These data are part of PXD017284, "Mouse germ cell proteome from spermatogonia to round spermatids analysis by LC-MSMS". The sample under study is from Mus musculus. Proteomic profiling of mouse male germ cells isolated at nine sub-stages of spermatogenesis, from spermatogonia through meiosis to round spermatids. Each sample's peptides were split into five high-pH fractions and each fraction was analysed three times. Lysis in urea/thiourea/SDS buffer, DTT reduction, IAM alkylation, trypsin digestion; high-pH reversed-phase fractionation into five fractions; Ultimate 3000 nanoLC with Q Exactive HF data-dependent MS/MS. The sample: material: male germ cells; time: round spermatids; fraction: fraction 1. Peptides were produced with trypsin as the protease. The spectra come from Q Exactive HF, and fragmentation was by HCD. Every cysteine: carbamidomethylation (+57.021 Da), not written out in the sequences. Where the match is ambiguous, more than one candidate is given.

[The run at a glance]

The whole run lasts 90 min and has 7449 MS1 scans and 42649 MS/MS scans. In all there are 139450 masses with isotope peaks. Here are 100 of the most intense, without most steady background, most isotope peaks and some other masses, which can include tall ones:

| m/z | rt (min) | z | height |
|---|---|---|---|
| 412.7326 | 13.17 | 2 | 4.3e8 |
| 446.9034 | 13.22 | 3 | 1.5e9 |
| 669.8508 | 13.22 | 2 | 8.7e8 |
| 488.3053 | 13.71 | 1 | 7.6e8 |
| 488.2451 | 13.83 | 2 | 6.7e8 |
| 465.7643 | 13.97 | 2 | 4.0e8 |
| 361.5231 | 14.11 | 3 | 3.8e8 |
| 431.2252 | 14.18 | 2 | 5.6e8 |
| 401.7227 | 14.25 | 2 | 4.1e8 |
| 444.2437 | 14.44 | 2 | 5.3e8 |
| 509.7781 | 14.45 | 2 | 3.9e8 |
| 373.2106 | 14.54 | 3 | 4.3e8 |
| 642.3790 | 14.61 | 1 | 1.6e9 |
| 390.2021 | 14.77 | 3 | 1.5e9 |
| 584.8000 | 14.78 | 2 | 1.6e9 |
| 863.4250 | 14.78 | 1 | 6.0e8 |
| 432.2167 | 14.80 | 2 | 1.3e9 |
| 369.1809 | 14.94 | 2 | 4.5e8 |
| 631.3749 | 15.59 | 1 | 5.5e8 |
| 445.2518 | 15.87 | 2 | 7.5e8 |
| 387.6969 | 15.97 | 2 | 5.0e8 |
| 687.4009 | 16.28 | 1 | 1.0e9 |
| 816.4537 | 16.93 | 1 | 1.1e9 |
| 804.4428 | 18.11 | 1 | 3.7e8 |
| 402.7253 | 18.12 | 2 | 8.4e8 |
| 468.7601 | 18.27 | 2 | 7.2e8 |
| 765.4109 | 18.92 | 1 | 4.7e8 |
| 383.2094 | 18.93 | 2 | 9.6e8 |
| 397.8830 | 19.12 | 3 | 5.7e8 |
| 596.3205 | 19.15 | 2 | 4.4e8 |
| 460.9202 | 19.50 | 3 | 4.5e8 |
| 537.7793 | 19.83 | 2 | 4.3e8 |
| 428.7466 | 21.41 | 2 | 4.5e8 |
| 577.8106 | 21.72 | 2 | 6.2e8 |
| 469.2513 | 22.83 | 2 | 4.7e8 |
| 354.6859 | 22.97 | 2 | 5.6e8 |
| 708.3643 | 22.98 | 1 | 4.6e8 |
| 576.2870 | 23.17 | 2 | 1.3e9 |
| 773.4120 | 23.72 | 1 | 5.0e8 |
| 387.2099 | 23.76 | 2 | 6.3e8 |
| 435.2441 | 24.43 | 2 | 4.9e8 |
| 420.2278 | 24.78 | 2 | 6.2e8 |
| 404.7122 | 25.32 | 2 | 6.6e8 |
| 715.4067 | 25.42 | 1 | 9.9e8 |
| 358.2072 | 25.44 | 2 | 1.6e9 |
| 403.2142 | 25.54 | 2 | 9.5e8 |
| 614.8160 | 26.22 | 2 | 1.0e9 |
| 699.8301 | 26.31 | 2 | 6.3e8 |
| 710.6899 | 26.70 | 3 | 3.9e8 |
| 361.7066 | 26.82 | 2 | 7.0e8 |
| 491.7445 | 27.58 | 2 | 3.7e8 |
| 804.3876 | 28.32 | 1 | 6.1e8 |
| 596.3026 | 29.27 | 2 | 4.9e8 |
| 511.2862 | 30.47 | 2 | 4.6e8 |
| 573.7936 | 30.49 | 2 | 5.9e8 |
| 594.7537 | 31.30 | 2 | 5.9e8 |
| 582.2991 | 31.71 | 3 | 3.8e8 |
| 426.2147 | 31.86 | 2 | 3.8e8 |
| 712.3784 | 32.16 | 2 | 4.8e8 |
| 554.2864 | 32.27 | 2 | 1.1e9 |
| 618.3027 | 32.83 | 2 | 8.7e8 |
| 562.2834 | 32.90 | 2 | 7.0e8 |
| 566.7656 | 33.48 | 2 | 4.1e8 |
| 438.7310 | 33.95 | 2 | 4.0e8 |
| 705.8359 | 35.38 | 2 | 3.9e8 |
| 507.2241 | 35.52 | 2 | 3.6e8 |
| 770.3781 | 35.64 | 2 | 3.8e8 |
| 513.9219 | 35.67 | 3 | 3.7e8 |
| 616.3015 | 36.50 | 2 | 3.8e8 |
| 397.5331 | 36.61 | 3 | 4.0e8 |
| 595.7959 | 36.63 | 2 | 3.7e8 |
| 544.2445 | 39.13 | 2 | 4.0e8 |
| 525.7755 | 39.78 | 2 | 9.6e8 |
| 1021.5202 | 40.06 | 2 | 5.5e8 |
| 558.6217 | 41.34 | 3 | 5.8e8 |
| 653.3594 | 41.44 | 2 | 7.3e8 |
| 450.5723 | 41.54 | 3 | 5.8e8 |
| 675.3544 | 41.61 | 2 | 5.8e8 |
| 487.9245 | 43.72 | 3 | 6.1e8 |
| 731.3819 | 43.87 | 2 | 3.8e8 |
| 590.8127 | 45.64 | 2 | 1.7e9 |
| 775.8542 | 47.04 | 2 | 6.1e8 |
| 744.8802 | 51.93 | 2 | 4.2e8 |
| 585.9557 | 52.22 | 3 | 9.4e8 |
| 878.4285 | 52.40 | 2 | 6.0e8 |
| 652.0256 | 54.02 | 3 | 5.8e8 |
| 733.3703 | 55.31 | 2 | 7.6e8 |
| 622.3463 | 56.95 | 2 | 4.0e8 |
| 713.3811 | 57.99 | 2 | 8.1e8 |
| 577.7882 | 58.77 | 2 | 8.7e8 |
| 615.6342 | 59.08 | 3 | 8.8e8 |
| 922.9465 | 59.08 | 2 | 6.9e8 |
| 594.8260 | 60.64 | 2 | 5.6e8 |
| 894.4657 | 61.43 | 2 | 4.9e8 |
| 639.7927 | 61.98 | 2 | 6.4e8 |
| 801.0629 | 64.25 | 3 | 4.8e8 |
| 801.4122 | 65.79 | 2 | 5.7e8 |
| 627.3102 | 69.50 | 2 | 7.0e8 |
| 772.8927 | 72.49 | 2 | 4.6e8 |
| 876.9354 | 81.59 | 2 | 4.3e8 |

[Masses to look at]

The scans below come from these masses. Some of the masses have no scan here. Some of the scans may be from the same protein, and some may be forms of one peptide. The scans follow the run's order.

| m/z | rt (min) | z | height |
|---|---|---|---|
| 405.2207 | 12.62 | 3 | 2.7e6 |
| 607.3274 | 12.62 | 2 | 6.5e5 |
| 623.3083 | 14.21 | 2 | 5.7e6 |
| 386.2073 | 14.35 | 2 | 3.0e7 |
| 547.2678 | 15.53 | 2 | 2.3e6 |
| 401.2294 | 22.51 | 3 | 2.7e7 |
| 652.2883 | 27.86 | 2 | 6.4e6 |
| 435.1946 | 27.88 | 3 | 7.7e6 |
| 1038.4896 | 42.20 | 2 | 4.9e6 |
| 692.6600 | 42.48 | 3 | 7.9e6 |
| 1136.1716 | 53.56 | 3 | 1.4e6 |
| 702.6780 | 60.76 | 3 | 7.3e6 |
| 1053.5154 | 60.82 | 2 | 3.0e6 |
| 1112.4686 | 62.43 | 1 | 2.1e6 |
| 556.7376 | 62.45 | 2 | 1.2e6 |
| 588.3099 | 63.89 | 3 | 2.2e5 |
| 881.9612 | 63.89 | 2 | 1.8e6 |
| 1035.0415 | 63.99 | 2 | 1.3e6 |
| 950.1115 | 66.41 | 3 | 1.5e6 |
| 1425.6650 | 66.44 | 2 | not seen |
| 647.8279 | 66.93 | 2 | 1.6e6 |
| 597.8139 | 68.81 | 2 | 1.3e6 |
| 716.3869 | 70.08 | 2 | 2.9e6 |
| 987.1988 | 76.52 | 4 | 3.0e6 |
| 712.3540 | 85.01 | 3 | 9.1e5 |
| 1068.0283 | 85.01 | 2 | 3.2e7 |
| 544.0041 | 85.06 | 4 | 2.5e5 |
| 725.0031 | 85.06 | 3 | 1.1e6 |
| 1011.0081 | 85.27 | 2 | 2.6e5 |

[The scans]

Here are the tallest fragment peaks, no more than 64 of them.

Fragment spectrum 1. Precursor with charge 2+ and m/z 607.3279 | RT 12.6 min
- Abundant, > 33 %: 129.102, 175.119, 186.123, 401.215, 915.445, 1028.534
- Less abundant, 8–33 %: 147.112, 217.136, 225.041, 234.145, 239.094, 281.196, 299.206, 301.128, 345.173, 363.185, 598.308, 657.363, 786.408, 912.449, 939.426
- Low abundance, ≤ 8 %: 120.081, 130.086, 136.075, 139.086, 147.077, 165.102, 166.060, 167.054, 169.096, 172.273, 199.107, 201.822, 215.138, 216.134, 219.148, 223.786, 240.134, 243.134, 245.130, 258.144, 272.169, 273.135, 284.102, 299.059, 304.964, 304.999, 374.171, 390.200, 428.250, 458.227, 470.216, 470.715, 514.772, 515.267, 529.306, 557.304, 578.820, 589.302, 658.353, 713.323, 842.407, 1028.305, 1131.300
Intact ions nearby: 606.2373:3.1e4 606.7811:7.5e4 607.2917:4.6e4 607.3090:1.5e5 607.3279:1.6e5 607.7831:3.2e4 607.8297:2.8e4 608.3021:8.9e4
Rank 1: GKLEEQKPER (confidence 99%)
Peak assignments: {"169.10": "b2-NH3+", "175.12": "y1+", "186.12": "b2+", "215.14": "int. LE-CO", "243.13": "int. LE", "281.20": "b3-H2O+", "299.21": "b3+", "401.22": "y3+", "428.25": "b4+", "458.23": "y7++", "514.77": "y8++", "529.31": "y4+", "578.82": "y9++", "657.36": "y5+", "786.41": "y6+", "915.45": "y7+", "1028.53": "y8+"}

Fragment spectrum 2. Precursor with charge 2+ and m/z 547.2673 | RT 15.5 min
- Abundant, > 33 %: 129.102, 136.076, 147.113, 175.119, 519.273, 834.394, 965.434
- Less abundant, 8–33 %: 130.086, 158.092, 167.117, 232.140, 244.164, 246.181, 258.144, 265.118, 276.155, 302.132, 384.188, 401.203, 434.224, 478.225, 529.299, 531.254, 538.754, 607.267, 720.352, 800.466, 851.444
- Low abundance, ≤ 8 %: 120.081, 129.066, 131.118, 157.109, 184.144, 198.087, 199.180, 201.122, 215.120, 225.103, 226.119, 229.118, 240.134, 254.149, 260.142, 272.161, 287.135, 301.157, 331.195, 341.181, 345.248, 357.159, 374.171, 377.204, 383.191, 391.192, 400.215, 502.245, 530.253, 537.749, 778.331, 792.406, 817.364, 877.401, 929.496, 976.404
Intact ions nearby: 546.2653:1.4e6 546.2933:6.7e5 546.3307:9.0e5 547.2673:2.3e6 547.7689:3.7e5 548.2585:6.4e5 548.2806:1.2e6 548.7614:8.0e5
Rank 1: KMNLESSER (confidence 99%)
Peak assignments: {"157.11": "y1-H2O+", "158.09": "y1-NH3+", "175.12": "y1+", "260.14": "b2+", "287.14": "y2-NH3+", "357.16": "b3-NH3+", "391.19": "y3+", "478.23": "y4+", "538.75": "precursor-NH3++", "607.27": "y5+", "720.35": "y6+", "817.36": "y7-NH3+", "834.39": "y7+", "965.43": "y8+"}

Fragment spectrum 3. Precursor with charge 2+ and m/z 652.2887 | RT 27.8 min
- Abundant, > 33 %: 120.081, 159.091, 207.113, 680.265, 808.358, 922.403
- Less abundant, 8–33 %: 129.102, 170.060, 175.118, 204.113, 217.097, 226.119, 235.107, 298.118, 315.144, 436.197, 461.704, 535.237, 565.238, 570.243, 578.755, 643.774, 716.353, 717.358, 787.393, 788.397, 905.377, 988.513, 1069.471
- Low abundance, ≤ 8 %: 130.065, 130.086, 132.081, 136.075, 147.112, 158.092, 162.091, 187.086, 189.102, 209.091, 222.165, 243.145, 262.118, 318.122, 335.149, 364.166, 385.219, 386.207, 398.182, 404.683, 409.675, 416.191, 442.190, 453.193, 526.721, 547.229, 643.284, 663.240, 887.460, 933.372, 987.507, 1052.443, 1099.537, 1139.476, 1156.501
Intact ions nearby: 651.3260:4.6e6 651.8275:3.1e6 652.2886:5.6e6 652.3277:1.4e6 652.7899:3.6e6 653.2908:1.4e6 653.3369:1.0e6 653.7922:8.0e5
Rank 1: FSFNKDETCR (confidence 99%)
Peak assignments: {"120.08": "Imm-F", "158.09": "y1-NH3+", "175.12": "y1+", "207.11": "a2+", "217.10": "b2-H2O+", "235.11": "b2+", "243.15": "int. NK", "262.12": "int. FN", "318.12": "y2-NH3+", "335.15": "y2+", "364.17": "b3-H2O+", "404.68": "y6++", "436.20": "y3+", "453.19": "y7-NH3++", "461.70": "y7++", "526.72": "y8-NH3++", "535.24": "y8++", "547.23": "y4-H2O+", "565.24": "y4+", "570.24": "y9-NH3++", "578.76": "y9++", "643.28": "precursor-H2O++", "643.77": "precursor-NH3++", "663.24": "y5-NH3+", "680.27": "y5+", "808.36": "y6+", "905.38": "y7-NH3+", "922.40": "y7+", "1052.44": "y8-NH3+", "1069.47": "y8+", "1139.48": "y9-NH3+", "1156.50": "y9+"}

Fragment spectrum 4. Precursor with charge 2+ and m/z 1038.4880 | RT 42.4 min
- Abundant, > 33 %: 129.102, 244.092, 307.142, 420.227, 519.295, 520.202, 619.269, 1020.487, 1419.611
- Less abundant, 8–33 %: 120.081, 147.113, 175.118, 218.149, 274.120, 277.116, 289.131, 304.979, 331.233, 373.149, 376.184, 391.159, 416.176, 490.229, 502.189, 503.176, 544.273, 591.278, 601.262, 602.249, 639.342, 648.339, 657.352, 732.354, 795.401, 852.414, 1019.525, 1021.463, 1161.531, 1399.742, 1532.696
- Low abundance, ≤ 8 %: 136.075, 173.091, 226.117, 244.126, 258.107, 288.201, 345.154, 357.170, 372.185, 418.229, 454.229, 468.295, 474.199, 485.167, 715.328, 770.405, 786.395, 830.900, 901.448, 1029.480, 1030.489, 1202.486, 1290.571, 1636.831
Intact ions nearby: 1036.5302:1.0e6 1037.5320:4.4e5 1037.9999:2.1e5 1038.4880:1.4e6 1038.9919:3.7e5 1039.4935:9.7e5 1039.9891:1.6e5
Rank 1: TAQDKIEEMEMTNSHLAK (confidence 99%)
Peak assignments: {"129.10": "y1-H2O+", "147.11": "y1+", "173.09": "b2+", "218.15": "y2+", "331.23": "y3+", "416.18": "b4+", "468.30": "y4+", "544.27": "b5+", "639.34": "b6-H2O+", "657.35": "b6+", "770.41": "y7+", "786.40": "b7+", "830.90": "y14++", "901.45": "y8+", "1029.48": "precursor-H2O++", "1030.49": "y9+", "1161.53": "y10+", "1290.57": "y11+", "1419.61": "y12+", "1532.70": "y13+"}

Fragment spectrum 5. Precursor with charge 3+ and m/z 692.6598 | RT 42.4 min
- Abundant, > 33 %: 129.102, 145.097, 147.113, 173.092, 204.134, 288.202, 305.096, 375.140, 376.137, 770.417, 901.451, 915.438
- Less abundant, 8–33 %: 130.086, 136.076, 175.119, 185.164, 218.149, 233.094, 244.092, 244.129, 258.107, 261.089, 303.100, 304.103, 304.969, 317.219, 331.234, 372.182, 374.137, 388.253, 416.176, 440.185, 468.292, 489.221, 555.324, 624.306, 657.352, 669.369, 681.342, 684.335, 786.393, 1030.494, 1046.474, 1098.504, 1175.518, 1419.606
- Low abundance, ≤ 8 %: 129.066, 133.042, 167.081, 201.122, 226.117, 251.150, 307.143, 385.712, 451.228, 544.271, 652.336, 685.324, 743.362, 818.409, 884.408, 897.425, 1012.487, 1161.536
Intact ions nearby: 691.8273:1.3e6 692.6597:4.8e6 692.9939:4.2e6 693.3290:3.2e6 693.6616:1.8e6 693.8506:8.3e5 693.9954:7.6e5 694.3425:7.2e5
Same neutral mass as scan 4, at another charge and at about the same time. Shared peaks include scan 4's y2+, y3+, y4+, y7+, y8+, y9+, y10+ and y12+.
Rank 1: TAQDKIEEMEMTNSHLAK (confidence 99%)
Peak assignments: {"129.10": "y1-H2O+", "130.09": "y1-NH3+", "145.10": "a2+", "147.11": "y1+", "173.09": "b2+", "201.12": "y2-NH3+", "218.15": "y2+", "233.09": "int. MT", "244.09": "int. QD", "244.13": "int. DK", "251.15": "int. HL", "261.09": "int. EM", "331.23": "y3+", "385.71": "y7++", "416.18": "b4+", "440.19": "int. TNSH", "451.23": "y8++", "468.29": "y4+", "544.27": "b5+", "555.32": "y5+", "652.34": "y6-NH3+", "657.35": "b6+", "669.37": "y6+", "770.42": "y7+", "786.39": "b7+", "897.43": "b8-H2O+", "901.45": "y8+", "915.44": "b8+", "1012.49": "y9-H2O+", "1030.49": "y9+", "1046.47": "b9+", "1161.54": "y10+", "1175.52": "b10+", "1419.61": "y12+"}

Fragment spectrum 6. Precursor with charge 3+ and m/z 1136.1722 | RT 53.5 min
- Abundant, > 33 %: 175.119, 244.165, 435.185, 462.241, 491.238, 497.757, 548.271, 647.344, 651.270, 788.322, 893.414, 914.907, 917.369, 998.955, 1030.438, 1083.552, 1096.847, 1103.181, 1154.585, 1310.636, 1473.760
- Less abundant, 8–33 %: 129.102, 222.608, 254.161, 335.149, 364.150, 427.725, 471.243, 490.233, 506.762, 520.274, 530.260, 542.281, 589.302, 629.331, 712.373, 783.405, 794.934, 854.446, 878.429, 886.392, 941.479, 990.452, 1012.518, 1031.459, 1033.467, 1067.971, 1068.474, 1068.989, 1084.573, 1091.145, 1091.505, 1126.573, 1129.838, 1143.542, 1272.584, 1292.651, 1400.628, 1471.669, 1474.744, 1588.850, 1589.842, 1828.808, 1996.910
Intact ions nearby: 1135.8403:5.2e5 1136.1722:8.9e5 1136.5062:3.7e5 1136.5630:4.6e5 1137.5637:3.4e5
Rank 1: no reliable match

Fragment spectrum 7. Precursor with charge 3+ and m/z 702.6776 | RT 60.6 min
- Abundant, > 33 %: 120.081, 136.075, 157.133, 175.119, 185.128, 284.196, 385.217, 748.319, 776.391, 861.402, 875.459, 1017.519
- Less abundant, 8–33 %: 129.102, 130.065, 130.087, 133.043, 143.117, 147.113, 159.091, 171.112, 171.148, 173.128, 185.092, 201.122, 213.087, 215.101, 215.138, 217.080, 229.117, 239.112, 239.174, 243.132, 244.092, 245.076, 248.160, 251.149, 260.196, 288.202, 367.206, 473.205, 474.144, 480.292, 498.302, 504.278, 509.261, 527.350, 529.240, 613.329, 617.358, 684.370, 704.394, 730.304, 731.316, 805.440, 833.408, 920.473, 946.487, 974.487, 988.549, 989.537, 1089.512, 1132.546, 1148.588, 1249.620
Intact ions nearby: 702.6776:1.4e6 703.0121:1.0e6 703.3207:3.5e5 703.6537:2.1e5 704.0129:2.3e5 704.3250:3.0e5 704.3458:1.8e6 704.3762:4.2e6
Rank 1: RGSGDTSSLIDPDTSLSELR (confidence 99%)
Peak assignments: {"175.12": "y1+", "288.20": "y2+", "473.21": "b5+", "504.28": "y4+", "509.26": "y9++", "617.36": "y5+", "704.39": "y6+", "730.30": "b8-H2O+", "748.32": "b8+", "805.44": "y7+", "833.41": "a9+", "861.40": "b9+", "920.47": "y8+", "946.49": "a10+", "974.49": "b10+", "1017.52": "y9+", "1089.51": "b11+", "1132.55": "y10+"}

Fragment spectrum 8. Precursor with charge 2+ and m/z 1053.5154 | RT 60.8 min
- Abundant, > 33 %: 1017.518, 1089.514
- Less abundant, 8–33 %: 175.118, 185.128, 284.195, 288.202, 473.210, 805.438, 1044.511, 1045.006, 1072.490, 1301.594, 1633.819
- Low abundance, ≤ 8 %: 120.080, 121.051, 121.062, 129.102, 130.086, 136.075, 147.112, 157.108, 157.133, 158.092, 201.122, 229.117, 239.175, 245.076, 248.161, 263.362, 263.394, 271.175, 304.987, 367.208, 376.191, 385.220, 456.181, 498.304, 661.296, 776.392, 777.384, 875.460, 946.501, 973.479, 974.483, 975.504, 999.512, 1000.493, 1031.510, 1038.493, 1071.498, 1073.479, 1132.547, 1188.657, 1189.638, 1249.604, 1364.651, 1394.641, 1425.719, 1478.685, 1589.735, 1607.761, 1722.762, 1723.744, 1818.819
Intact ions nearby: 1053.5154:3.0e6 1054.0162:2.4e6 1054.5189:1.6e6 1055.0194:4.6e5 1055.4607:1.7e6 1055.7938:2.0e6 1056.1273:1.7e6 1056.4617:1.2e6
Same neutral mass as scan 7, in a different charge state and at about the same time. Recurring here: that scan's b5+, b10+, b11+, y1+, y2+, y7+, y9+ and y10+.
Rank 1: RGSGDTSSLIDPDTSLSELR (confidence 90%)
Peak assignments: {"157.11": "y1-H2O+", "158.09": "y1-NH3+", "175.12": "y1+", "201.12": "int. SL", "229.12": "int. ID", "271.18": "y2-NH3+", "288.20": "y2+", "456.18": "b5-NH3+", "473.21": "b5+", "805.44": "y7+", "974.48": "b10+", "999.51": "y9-H2O+", "1000.49": "y9-NH3+", "1017.52": "y9+", "1044.51": "precursor-H2O++", "1045.01": "precursor-NH3++", "1071.50": "b11-H2O+", "1072.49": "b11-NH3+", "1089.51": "b11+", "1132.55": "y10+", "1301.59": "b13+", "1633.82": "y15+", "1818.82": "b18+"}

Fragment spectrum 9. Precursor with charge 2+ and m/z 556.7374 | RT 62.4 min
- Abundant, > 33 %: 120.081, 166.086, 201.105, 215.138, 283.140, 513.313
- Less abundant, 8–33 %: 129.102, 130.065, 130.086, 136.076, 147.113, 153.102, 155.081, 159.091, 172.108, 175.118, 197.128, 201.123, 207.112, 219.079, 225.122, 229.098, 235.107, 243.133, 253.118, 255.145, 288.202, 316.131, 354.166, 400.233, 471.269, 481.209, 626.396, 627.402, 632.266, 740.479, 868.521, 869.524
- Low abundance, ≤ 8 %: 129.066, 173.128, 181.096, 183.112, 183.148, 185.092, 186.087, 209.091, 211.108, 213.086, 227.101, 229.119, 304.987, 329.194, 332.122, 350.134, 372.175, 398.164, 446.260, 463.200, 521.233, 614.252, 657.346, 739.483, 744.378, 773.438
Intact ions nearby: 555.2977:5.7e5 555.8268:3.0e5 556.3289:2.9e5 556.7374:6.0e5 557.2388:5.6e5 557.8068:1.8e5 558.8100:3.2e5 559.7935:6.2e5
Rank 1: FSDPGQPMSF (confidence 99%)
Peak assignments: {"120.08": "Imm-F", "166.09": "y1+", "207.11": "a2+", "235.11": "b2+", "253.12": "y2+", "283.14": "int. PGQ", "316.13": "int. PMS", "332.12": "b3-H2O+", "350.13": "b3+", "398.16": "int. DPGQ", "463.20": "y4-H2O+", "481.21": "y4+", "614.25": "b6-H2O+", "632.27": "b6+"}

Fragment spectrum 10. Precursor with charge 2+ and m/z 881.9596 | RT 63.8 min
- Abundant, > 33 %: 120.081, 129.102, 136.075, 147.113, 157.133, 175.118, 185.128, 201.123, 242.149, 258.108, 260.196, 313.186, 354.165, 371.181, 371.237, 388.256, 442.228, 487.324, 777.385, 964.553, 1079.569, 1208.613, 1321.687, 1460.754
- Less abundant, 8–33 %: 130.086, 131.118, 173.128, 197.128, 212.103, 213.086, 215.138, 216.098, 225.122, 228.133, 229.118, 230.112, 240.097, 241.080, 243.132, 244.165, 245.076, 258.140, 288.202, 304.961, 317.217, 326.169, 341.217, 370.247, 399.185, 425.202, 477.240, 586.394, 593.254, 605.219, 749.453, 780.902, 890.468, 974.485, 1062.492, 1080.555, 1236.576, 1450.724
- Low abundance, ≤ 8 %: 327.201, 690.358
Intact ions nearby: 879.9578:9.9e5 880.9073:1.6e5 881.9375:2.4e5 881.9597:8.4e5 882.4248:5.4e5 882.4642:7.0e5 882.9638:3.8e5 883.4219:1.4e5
Rank 1: ALQEIEDSQYVVQLK (confidence 99%)
Peak assignments: {"129.10": "y1-H2O+", "130.09": "y1-NH3+", "136.08": "Imm-Y", "147.11": "y1+", "157.13": "a2+", "185.13": "b2+", "215.14": "int. EI-CO", "216.10": "int. SQ", "225.12": "int. EI-H2O", "228.13": "int. VQ", "230.11": "int. QE-CO", "240.10": "int. QE-H2O", "242.15": "int. LQ", "243.13": "int. EI", "245.08": "int. ED", "258.11": "int. QE", "260.20": "y2+", "313.19": "b3+", "327.20": "int. VVQ", "341.22": "int. VQL", "388.26": "y3+", "425.20": "b4-NH3+", "442.23": "b4+", "487.32": "y4+", "586.39": "y5+", "749.45": "y6+", "780.90": "y13-H2O++", "964.55": "y8+", "1079.57": "y9+", "1208.61": "y10+", "1321.69": "y11+", "1450.72": "y12+"}

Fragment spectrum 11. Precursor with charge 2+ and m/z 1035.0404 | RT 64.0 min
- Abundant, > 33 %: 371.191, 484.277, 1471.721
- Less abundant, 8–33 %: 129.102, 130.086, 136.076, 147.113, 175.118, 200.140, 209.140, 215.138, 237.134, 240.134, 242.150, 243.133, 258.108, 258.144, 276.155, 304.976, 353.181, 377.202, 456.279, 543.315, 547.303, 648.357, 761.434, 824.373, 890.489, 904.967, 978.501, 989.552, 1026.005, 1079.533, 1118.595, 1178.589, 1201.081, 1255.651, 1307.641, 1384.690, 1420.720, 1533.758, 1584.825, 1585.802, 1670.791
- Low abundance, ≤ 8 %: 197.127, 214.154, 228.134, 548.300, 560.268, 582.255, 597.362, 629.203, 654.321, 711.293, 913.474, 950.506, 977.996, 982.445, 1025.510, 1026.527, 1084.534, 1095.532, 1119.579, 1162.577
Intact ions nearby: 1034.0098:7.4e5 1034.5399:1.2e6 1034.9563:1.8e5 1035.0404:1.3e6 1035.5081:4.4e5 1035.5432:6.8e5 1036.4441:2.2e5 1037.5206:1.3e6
Rank 1: IEQLISEHEVEITGLTEK at M+1 (confidence 99%)
Peak assignments: {"129.10": "y1-H2O+", "130.09": "y1-NH3+", "147.11": "y1+", "214.15": "int. QL-CO", "215.14": "a2+", "242.15": "int. QL", "243.13": "b2+", "258.11": "int. EQ", "258.14": "y2-H2O+", "276.16": "y2+", "353.18": "b3-H2O+", "371.19": "b3+", "377.20": "y3+", "456.28": "a4+", "484.28": "b4+", "547.30": "y5+", "597.36": "b5+", "648.36": "y6+", "654.32": "b11++", "761.43": "y7+", "890.49": "y8+", "904.97": "y16-NH3++", "913.47": "y16++", "950.51": "b8+", "978.00": "y17++", "978.50": "y17++ M+1", "989.55": "y9+", "1079.53": "b9+", "1118.60": "y10+", "1178.59": "b10+", "1255.65": "y11+", "1307.64": "b11+", "1384.69": "y12+", "1420.72": "b12+", "1471.72": "y13+", "1584.83": "y14+"}

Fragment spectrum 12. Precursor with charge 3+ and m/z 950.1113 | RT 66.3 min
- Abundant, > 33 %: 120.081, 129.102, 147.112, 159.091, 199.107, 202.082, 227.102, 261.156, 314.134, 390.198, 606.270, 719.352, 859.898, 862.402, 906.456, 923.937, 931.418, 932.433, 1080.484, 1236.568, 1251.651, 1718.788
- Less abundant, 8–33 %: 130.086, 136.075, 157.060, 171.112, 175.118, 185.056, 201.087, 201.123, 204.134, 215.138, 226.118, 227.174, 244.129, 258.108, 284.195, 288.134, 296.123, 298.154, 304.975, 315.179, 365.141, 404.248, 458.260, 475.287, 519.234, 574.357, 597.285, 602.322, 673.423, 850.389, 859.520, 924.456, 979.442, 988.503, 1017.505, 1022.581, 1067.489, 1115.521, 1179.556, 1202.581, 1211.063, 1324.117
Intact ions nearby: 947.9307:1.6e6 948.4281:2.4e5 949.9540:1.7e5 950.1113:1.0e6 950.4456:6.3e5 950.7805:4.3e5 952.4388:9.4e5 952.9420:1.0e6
Rank 1: SNPESSLTWKPQEQGVTEMISEEGGK (confidence 99%)
Peak assignments: {"129.10": "y1-H2O+", "130.09": "y1-NH3+", "147.11": "y1+", "159.09": "Imm-W", "185.06": "b2-NH3+", "199.11": "int. PE-CO", "201.12": "int. SL", "202.08": "b2+", "204.13": "y2+", "215.14": "int. LT", "226.12": "int. PQ", "227.10": "int. PE", "244.13": "y3-NH3+", "258.11": "int. QE", "261.16": "y3+", "288.13": "int. TW", "296.12": "int. PES-H2O", "314.13": "int. PES", "315.18": "int. WK", "390.20": "y4+", "519.23": "y5+", "606.27": "y6+", "719.35": "y7+", "850.39": "y8+", "859.90": "y16++", "923.94": "y17++", "979.44": "y9+", "1067.49": "y19++", "1080.48": "y10+", "1115.52": "y20-NH3++", "1179.56": "y11+", "1202.58": "y22-NH3++", "1211.06": "y22++", "1236.57": "y12+", "1324.12": "y24++", "1718.79": "y16+"}

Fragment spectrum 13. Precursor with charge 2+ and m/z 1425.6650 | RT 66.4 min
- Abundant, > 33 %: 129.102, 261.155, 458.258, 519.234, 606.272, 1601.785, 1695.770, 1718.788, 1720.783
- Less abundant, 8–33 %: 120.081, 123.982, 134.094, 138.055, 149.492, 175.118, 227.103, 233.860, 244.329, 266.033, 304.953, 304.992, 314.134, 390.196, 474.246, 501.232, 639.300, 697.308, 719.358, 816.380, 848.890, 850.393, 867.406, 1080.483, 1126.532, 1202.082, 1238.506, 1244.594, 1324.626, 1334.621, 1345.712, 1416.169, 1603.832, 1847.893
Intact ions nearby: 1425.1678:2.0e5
Rank 1: SNPESSLTWKPQEQGVTEMISEEGGK at M+2 (confidence 90%)
Peak assignments: {"129.10": "y1-H2O+", "261.16": "y3+", "314.13": "int. PES", "390.20": "y4+", "501.23": "y5-H2O+", "519.23": "y5+", "606.27": "y6+", "697.31": "b7-H2O+", "719.36": "y7+", "816.38": "b8+", "850.39": "y8+", "1080.48": "y10+", "1202.08": "y22-H2O++", "1416.17": "precursor-NH3++", "1718.79": "y16+"}

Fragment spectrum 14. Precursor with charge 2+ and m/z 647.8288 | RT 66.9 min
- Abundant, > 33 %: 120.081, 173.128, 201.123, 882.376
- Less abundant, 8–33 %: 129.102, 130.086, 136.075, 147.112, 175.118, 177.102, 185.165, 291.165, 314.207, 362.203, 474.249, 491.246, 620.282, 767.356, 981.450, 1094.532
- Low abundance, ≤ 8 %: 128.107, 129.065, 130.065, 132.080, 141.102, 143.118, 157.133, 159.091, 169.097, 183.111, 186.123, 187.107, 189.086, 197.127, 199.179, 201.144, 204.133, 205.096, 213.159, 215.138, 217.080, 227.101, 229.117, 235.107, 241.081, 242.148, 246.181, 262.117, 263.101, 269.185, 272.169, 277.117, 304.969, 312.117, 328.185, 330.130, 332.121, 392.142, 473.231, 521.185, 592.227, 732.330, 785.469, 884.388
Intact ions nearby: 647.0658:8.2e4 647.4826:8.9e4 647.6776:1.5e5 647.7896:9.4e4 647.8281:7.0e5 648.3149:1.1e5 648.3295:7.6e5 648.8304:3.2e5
Rank 1: SILVDFEEASGK (confidence 99%)
Peak assignments: {"120.08": "Imm-F", "129.10": "y1-H2O+", "130.09": "y1-NH3+", "147.11": "y1+", "173.13": "a2+", "183.11": "b2-H2O+", "185.17": "int. LV-CO", "186.12": "y2-H2O+", "187.11": "y2-NH3+", "201.12": "b2+", "204.13": "y2+", "213.16": "int. LV", "235.11": "int. DF-CO", "263.10": "int. DF", "277.12": "int. FE", "291.17": "y3+", "312.12": "int. EEA-H2O", "314.21": "b3+", "328.19": "int. LVD", "330.13": "int. EEA", "362.20": "y4+", "392.14": "int. DFE", "473.23": "y5-H2O+", "491.25": "y5+", "521.19": "int. DFEE", "620.28": "y6+", "767.36": "y7+", "882.38": "y8+", "981.45": "y9+", "1094.53": "y10+"}

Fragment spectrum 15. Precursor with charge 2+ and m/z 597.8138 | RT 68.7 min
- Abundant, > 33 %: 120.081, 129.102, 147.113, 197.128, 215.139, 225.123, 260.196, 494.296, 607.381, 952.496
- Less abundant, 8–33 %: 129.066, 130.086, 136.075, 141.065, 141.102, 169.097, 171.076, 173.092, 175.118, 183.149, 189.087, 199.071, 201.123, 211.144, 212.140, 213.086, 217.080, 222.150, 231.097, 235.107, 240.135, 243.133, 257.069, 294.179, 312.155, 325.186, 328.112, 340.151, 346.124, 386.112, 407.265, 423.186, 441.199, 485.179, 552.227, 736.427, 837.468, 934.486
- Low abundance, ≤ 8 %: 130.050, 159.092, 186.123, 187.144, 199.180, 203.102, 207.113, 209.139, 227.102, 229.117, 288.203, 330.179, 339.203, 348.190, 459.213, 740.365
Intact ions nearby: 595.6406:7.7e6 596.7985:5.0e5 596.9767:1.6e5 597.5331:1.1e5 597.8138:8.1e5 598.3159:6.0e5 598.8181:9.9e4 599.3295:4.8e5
Rank 1: ELDTEISFLK (confidence 99%)
Peak assignments: {"120.08": "Imm-F", "129.10": "y1-H2O+", "130.09": "y1-NH3+", "147.11": "y1+", "189.09": "int. DT-CO", "199.07": "int. DT-H2O", "201.12": "int. IS", "203.10": "int. TE-CO", "207.11": "int. SF-CO", "213.09": "int. TE-H2O", "215.14": "a2+", "217.08": "int. DT", "225.12": "b2-H2O+", "229.12": "int. LD", "231.10": "int. TE", "235.11": "int. SF", "243.13": "b2+", "260.20": "y2+", "328.11": "int. DTE-H2O", "330.18": "int. ISF-H2O", "340.15": "b3-H2O+", "346.12": "int. DTE", "348.19": "int. ISF", "407.27": "y3+", "441.20": "b4-H2O+", "494.30": "y4+", "607.38": "y5+", "736.43": "y6+", "837.47": "y7+", "934.49": "y8-H2O+", "952.50": "y8+"}

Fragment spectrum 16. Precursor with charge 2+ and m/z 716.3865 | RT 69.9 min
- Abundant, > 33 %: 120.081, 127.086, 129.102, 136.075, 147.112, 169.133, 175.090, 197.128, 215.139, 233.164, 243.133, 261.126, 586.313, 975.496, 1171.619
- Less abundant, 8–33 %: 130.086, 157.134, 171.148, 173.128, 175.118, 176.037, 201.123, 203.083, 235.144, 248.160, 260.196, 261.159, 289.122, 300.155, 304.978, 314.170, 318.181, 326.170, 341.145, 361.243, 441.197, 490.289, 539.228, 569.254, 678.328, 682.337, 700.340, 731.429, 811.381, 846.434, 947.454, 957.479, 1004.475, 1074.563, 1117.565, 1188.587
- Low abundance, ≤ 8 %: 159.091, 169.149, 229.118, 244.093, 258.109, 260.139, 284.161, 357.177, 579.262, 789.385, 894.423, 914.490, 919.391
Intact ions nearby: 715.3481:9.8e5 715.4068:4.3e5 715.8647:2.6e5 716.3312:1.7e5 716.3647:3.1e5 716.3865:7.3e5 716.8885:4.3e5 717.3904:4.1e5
Rank 1: IFPVEDQLETLK (confidence 99%)
Peak assignments: {"120.08": "Imm-F", "129.10": "y1-H2O+", "130.09": "y1-NH3+", "147.11": "y1+", "233.16": "a2+", "260.20": "y2+", "261.16": "b2+", "326.17": "int. PVE", "357.18": "int. DQL", "361.24": "y3+", "441.20": "int. PVED", "490.29": "y4+", "569.25": "int. PVEDQ", "682.34": "int. PVEDQL", "731.43": "y6+", "957.48": "y8-H2O+", "975.50": "y8+", "1074.56": "y9+", "1171.62": "y10+"}

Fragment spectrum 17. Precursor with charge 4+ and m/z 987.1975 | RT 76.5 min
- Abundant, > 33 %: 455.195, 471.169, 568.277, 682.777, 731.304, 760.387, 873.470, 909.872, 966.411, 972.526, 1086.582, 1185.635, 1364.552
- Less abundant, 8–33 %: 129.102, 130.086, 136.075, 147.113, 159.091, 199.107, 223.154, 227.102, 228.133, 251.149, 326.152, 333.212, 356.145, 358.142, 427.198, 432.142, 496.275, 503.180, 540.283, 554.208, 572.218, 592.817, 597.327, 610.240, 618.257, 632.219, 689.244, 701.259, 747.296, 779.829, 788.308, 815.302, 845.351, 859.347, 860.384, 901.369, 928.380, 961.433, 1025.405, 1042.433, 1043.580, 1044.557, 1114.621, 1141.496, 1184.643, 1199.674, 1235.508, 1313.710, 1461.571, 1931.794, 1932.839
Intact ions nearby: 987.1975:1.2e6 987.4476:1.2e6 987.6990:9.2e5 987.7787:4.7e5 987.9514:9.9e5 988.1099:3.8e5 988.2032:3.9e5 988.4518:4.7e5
Rank 1: HLDEDHLTCNEPPMEIPEEDTENLNVIYTYSVK at M+1 (confidence 99%)
Peak assignments: {"129.10": "y1-H2O+", "130.09": "y1-NH3+", "136.08": "Imm-Y", "147.11": "y1+", "199.11": "int. EP-CO", "223.15": "a2+", "227.10": "int. EP", "228.13": "int. NL", "251.15": "b2+", "326.15": "int. PPM", "333.21": "y3+", "356.15": "int. PEE", "358.14": "int. PME", "455.20": "int. EPPM", "471.17": "int. PEED", "496.28": "y4+", "568.28": "int. PPMEI", "572.22": "int. PEEDT", "597.33": "y5+", "610.24": "b5+", "618.26": "b10++", "682.78": "b11++", "701.26": "int. PEEDTE", "731.30": "b12++", "747.30": "b6+", "760.39": "y6+", "779.83": "b13++", "845.35": "b14++", "860.38": "b7+", "873.47": "y7+", "901.37": "b15-NH3++", "909.87": "b15++", "961.43": "b8+", "966.41": "b16++", "972.53": "y8+", "1086.58": "y9+", "1199.67": "y10+", "1235.51": "b10+", "1313.71": "y11+", "1364.55": "b11+"}

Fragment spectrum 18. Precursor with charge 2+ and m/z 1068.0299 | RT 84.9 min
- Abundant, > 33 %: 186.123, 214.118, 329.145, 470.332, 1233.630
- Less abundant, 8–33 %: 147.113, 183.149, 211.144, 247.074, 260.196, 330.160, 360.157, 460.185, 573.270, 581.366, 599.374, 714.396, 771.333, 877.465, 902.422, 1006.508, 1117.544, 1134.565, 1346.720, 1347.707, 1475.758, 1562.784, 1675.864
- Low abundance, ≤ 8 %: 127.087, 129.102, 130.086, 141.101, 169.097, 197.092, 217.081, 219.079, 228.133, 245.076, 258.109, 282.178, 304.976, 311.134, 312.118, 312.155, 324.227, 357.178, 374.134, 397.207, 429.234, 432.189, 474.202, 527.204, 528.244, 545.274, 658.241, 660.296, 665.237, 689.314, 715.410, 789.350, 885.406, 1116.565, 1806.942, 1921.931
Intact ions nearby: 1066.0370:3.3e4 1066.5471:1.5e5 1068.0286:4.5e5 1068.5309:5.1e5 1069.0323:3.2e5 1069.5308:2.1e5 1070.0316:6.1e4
Rank 1: NVDMLSELVQEYDEPILK (confidence 99%)
Peak assignments: {"129.10": "y1-H2O+", "130.09": "y1-NH3+", "147.11": "y1+", "183.15": "int. PI-CO", "186.12": "a2+", "197.09": "b2-NH3+", "211.14": "int. PI", "214.12": "b2+", "217.08": "int. SE", "219.08": "int. DM-CO", "228.13": "int. VQ", "245.08": "int. DE", "247.07": "int. DM", "258.11": "int. QE", "260.20": "y2+", "311.13": "b3-H2O+", "312.12": "b3-NH3+", "324.23": "int. PIL", "329.15": "b3+", "357.18": "int. VQE", "360.16": "int. DML", "429.23": "int. SELV", "432.19": "a4+", "460.19": "b4+", "470.33": "y4+", "545.27": "a5+", "573.27": "b5+", "581.37": "y5-H2O+", "599.37": "y5+", "660.30": "b6+", "714.40": "y6+", "771.33": "b7-H2O+", "789.35": "b7+", "877.47": "y7+", "885.41": "b8-NH3+", "902.42": "b8+", "1006.51": "y8+", "1116.57": "y9-H2O+", "1117.54": "y9-NH3+", "1134.57": "y9+", "1233.63": "y10+", "1346.72": "y11+", "1475.76": "y12+", "1562.78": "y13+", "1675.86": "y14+", "1921.93": "y16+"}

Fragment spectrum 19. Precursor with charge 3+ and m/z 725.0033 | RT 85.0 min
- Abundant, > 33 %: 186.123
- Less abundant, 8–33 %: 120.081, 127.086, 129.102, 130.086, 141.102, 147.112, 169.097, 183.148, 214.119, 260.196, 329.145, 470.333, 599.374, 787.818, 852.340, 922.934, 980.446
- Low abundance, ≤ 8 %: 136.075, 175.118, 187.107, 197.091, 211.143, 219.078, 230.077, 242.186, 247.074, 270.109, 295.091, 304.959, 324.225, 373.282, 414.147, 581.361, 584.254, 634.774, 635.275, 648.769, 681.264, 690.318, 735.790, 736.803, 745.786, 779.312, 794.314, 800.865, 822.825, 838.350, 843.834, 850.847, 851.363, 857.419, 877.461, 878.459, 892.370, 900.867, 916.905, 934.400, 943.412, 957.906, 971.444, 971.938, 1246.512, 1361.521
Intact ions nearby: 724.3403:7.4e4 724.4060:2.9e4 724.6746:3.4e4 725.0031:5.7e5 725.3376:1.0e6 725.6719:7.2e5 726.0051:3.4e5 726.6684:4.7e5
Relative to scan 18, the neutral mass is about 37.94 Da heavier. Recurring here: scan 18's b2+, b3+, y1+, y2+, y4+, y5+ and y7+.
Rank 1: NVDMLSELVQEYDEPILK + a calcium ion in place of two protons (+37.947 Da) (site open) (confidence 90%)
Peak assignments: {"129.10": "y1-H2O+", "130.09": "y1-NH3+", "136.08": "Imm-Y", "147.11": "y1+", "183.15": "int. PI-CO", "186.12": "a2+", "197.09": "b2-NH3+", "211.14": "int. PI", "214.12": "b2+", "219.08": "int. DM-CO", "242.19": "y2-H2O+", "247.07": "int. DM", "260.20": "y2+", "324.23": "int. PIL", "329.15": "b3+", "373.28": "y3+", "470.33": "y4+", "581.36": "y5-H2O+", "599.37": "y5+", "800.87": "y13++", "857.42": "y14++", "877.46": "y7+", "878.46": "y7+ M+1", "922.93": "y15++", "971.44": "y16-H2O++", "971.94": "y16-NH3++", "980.45": "y16++"}

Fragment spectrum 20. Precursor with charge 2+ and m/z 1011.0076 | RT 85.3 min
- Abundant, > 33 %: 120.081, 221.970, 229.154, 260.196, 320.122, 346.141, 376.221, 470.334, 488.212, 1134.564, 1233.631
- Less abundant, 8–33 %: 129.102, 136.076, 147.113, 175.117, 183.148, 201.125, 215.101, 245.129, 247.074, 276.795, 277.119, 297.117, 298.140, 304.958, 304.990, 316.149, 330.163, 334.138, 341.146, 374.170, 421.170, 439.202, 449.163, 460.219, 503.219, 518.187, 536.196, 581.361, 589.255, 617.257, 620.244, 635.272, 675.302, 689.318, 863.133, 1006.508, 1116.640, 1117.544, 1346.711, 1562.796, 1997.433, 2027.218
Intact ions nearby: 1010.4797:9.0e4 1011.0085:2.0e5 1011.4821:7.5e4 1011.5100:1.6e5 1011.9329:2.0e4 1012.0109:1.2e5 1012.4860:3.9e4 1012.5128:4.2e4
Against scan 18, this peptide measures about 114.04 Da lighter. The peaks in common include scan 18's y1+, y2+, y4+, y8+, y9+, y10+, y11+ and y13+. Shifted by that mass: scan 18's b3+ to 215.10 (b2+ here), b4+ to 346.14 (b3+ here), b7+ to 675.30 (b6+ here).
Rank 1: VDMLSELVQEYDEPILK (confidence 99%)
Peak assignments: {"129.10": "y1-H2O+", "136.08": "Imm-Y", "147.11": "y1+", "215.10": "b2+", "260.20": "y2+", "330.16": "int. LSE", "346.14": "b3+", "421.17": "int. QEY", "470.33": "y4+", "536.20": "int. QEYD", "581.36": "y5-H2O+", "675.30": "b6+", "1006.51": "y8+", "1117.54": "y9-NH3+", "1134.56": "y9+", "1233.63": "y10+", "1346.71": "y11+", "1562.80": "y13+"}

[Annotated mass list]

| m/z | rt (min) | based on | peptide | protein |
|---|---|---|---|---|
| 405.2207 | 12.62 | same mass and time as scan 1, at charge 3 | GKLEEQKPER | Tpt1 |
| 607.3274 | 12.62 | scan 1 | GKLEEQKPER | Tpt1 |
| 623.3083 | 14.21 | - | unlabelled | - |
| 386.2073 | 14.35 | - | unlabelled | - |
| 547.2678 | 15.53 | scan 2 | KMNLESSER | Ccdc158 |
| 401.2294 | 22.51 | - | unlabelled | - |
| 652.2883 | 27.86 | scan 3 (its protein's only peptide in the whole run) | FSFNKDETCR | Tm9sf5 (rests on one peptide) |
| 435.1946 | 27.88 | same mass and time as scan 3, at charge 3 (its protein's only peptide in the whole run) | FSFNKDETCR | Tm9sf5 (rests on one peptide) |
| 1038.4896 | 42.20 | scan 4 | TAQDKIEEMEMTNSHLAK | Lrrfip2 |
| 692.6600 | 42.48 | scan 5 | TAQDKIEEMEMTNSHLAK | Lrrfip2 |
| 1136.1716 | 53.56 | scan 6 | unlabelled | - |
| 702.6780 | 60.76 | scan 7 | RGSGDTSSLIDPDTSLSELR | Lrrfip2 |
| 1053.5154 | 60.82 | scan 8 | RGSGDTSSLIDPDTSLSELR | Lrrfip2 |
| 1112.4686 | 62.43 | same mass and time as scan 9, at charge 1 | FSDPGQPMSF | Nap1l4 |
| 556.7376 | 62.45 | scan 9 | FSDPGQPMSF | Nap1l4 |
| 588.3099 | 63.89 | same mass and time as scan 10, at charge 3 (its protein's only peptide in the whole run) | ALQEIEDSQYVVQLK | Cdk20 (rests on one peptide) |
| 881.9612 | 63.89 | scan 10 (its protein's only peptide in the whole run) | ALQEIEDSQYVVQLK | Cdk20 (rests on one peptide) |
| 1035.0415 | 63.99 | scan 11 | IEQLISEHEVEITGLTEK at M+1 | Ccdc158 |
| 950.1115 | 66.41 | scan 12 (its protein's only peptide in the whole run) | SNPESSLTWKPQEQGVTEMISEEGGK | Senp2 (rests on one peptide) |
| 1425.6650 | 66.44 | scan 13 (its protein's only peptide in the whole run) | SNPESSLTWKPQEQGVTEMISEEGGK at M+2 | Senp2 (rests on one peptide) |
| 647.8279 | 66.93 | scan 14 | SILVDFEEASGK | Ccdc158 |
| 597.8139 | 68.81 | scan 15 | ELDTEISFLK | Ccdc158 |
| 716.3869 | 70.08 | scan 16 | IFPVEDQLETLK | Ccdc158 |
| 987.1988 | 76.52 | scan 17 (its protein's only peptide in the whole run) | HLDEDHLTCNEPPMEIPEEDTENLNVIYTYSVK at M+1 | Tm9sf5 (rests on one peptide) |
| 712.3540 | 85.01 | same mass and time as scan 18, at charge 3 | NVDMLSELVQEYDEPILK | Nap1l4 |
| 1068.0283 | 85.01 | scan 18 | NVDMLSELVQEYDEPILK | Nap1l4 |
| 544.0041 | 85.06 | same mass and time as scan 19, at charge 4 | NVDMLSELVQEYDEPILK with a calcium ion in place of two protons (+37.947 Da); the site is not settled | Nap1l4 |
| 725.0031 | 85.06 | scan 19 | NVDMLSELVQEYDEPILK with a calcium ion in place of two protons (+37.947 Da) (unlocalised) | Nap1l4 |
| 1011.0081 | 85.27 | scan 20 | VDMLSELVQEYDEPILK | Nap1l4 |

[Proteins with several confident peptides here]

- Scans 2, 11, 14, 15 and 16: 5 peptides of Coiled-coil domain-containing protein 158 (Ccdc158, Q8CDI6). These scans cover residues 190-201, 227-236, 239-250, 268-285 and 487-495 of its 1109 residues.
- Scans 3 and 17: 2 peptides of Transmembrane 9 superfamily member (Tm9sf5, A2AFI6). These scans cover residues 120-129 and 251-283 of its 671 residues.
- Scans 4, 5, 7 and 8: 2 peptides of Leucine-rich repeat flightless-interacting protein 2 (Lrrfip2, Q91WK0). These scans cover residues 109-128 and 382-399 of its 415 residues.
- Scans 9, 18, 19 and 20: 3 peptides of Nucleosome assembly protein 1-like 4 (Nap1l4, Q78ZA7). These scans cover residues 169-186 and 195-204 of its 375 residues.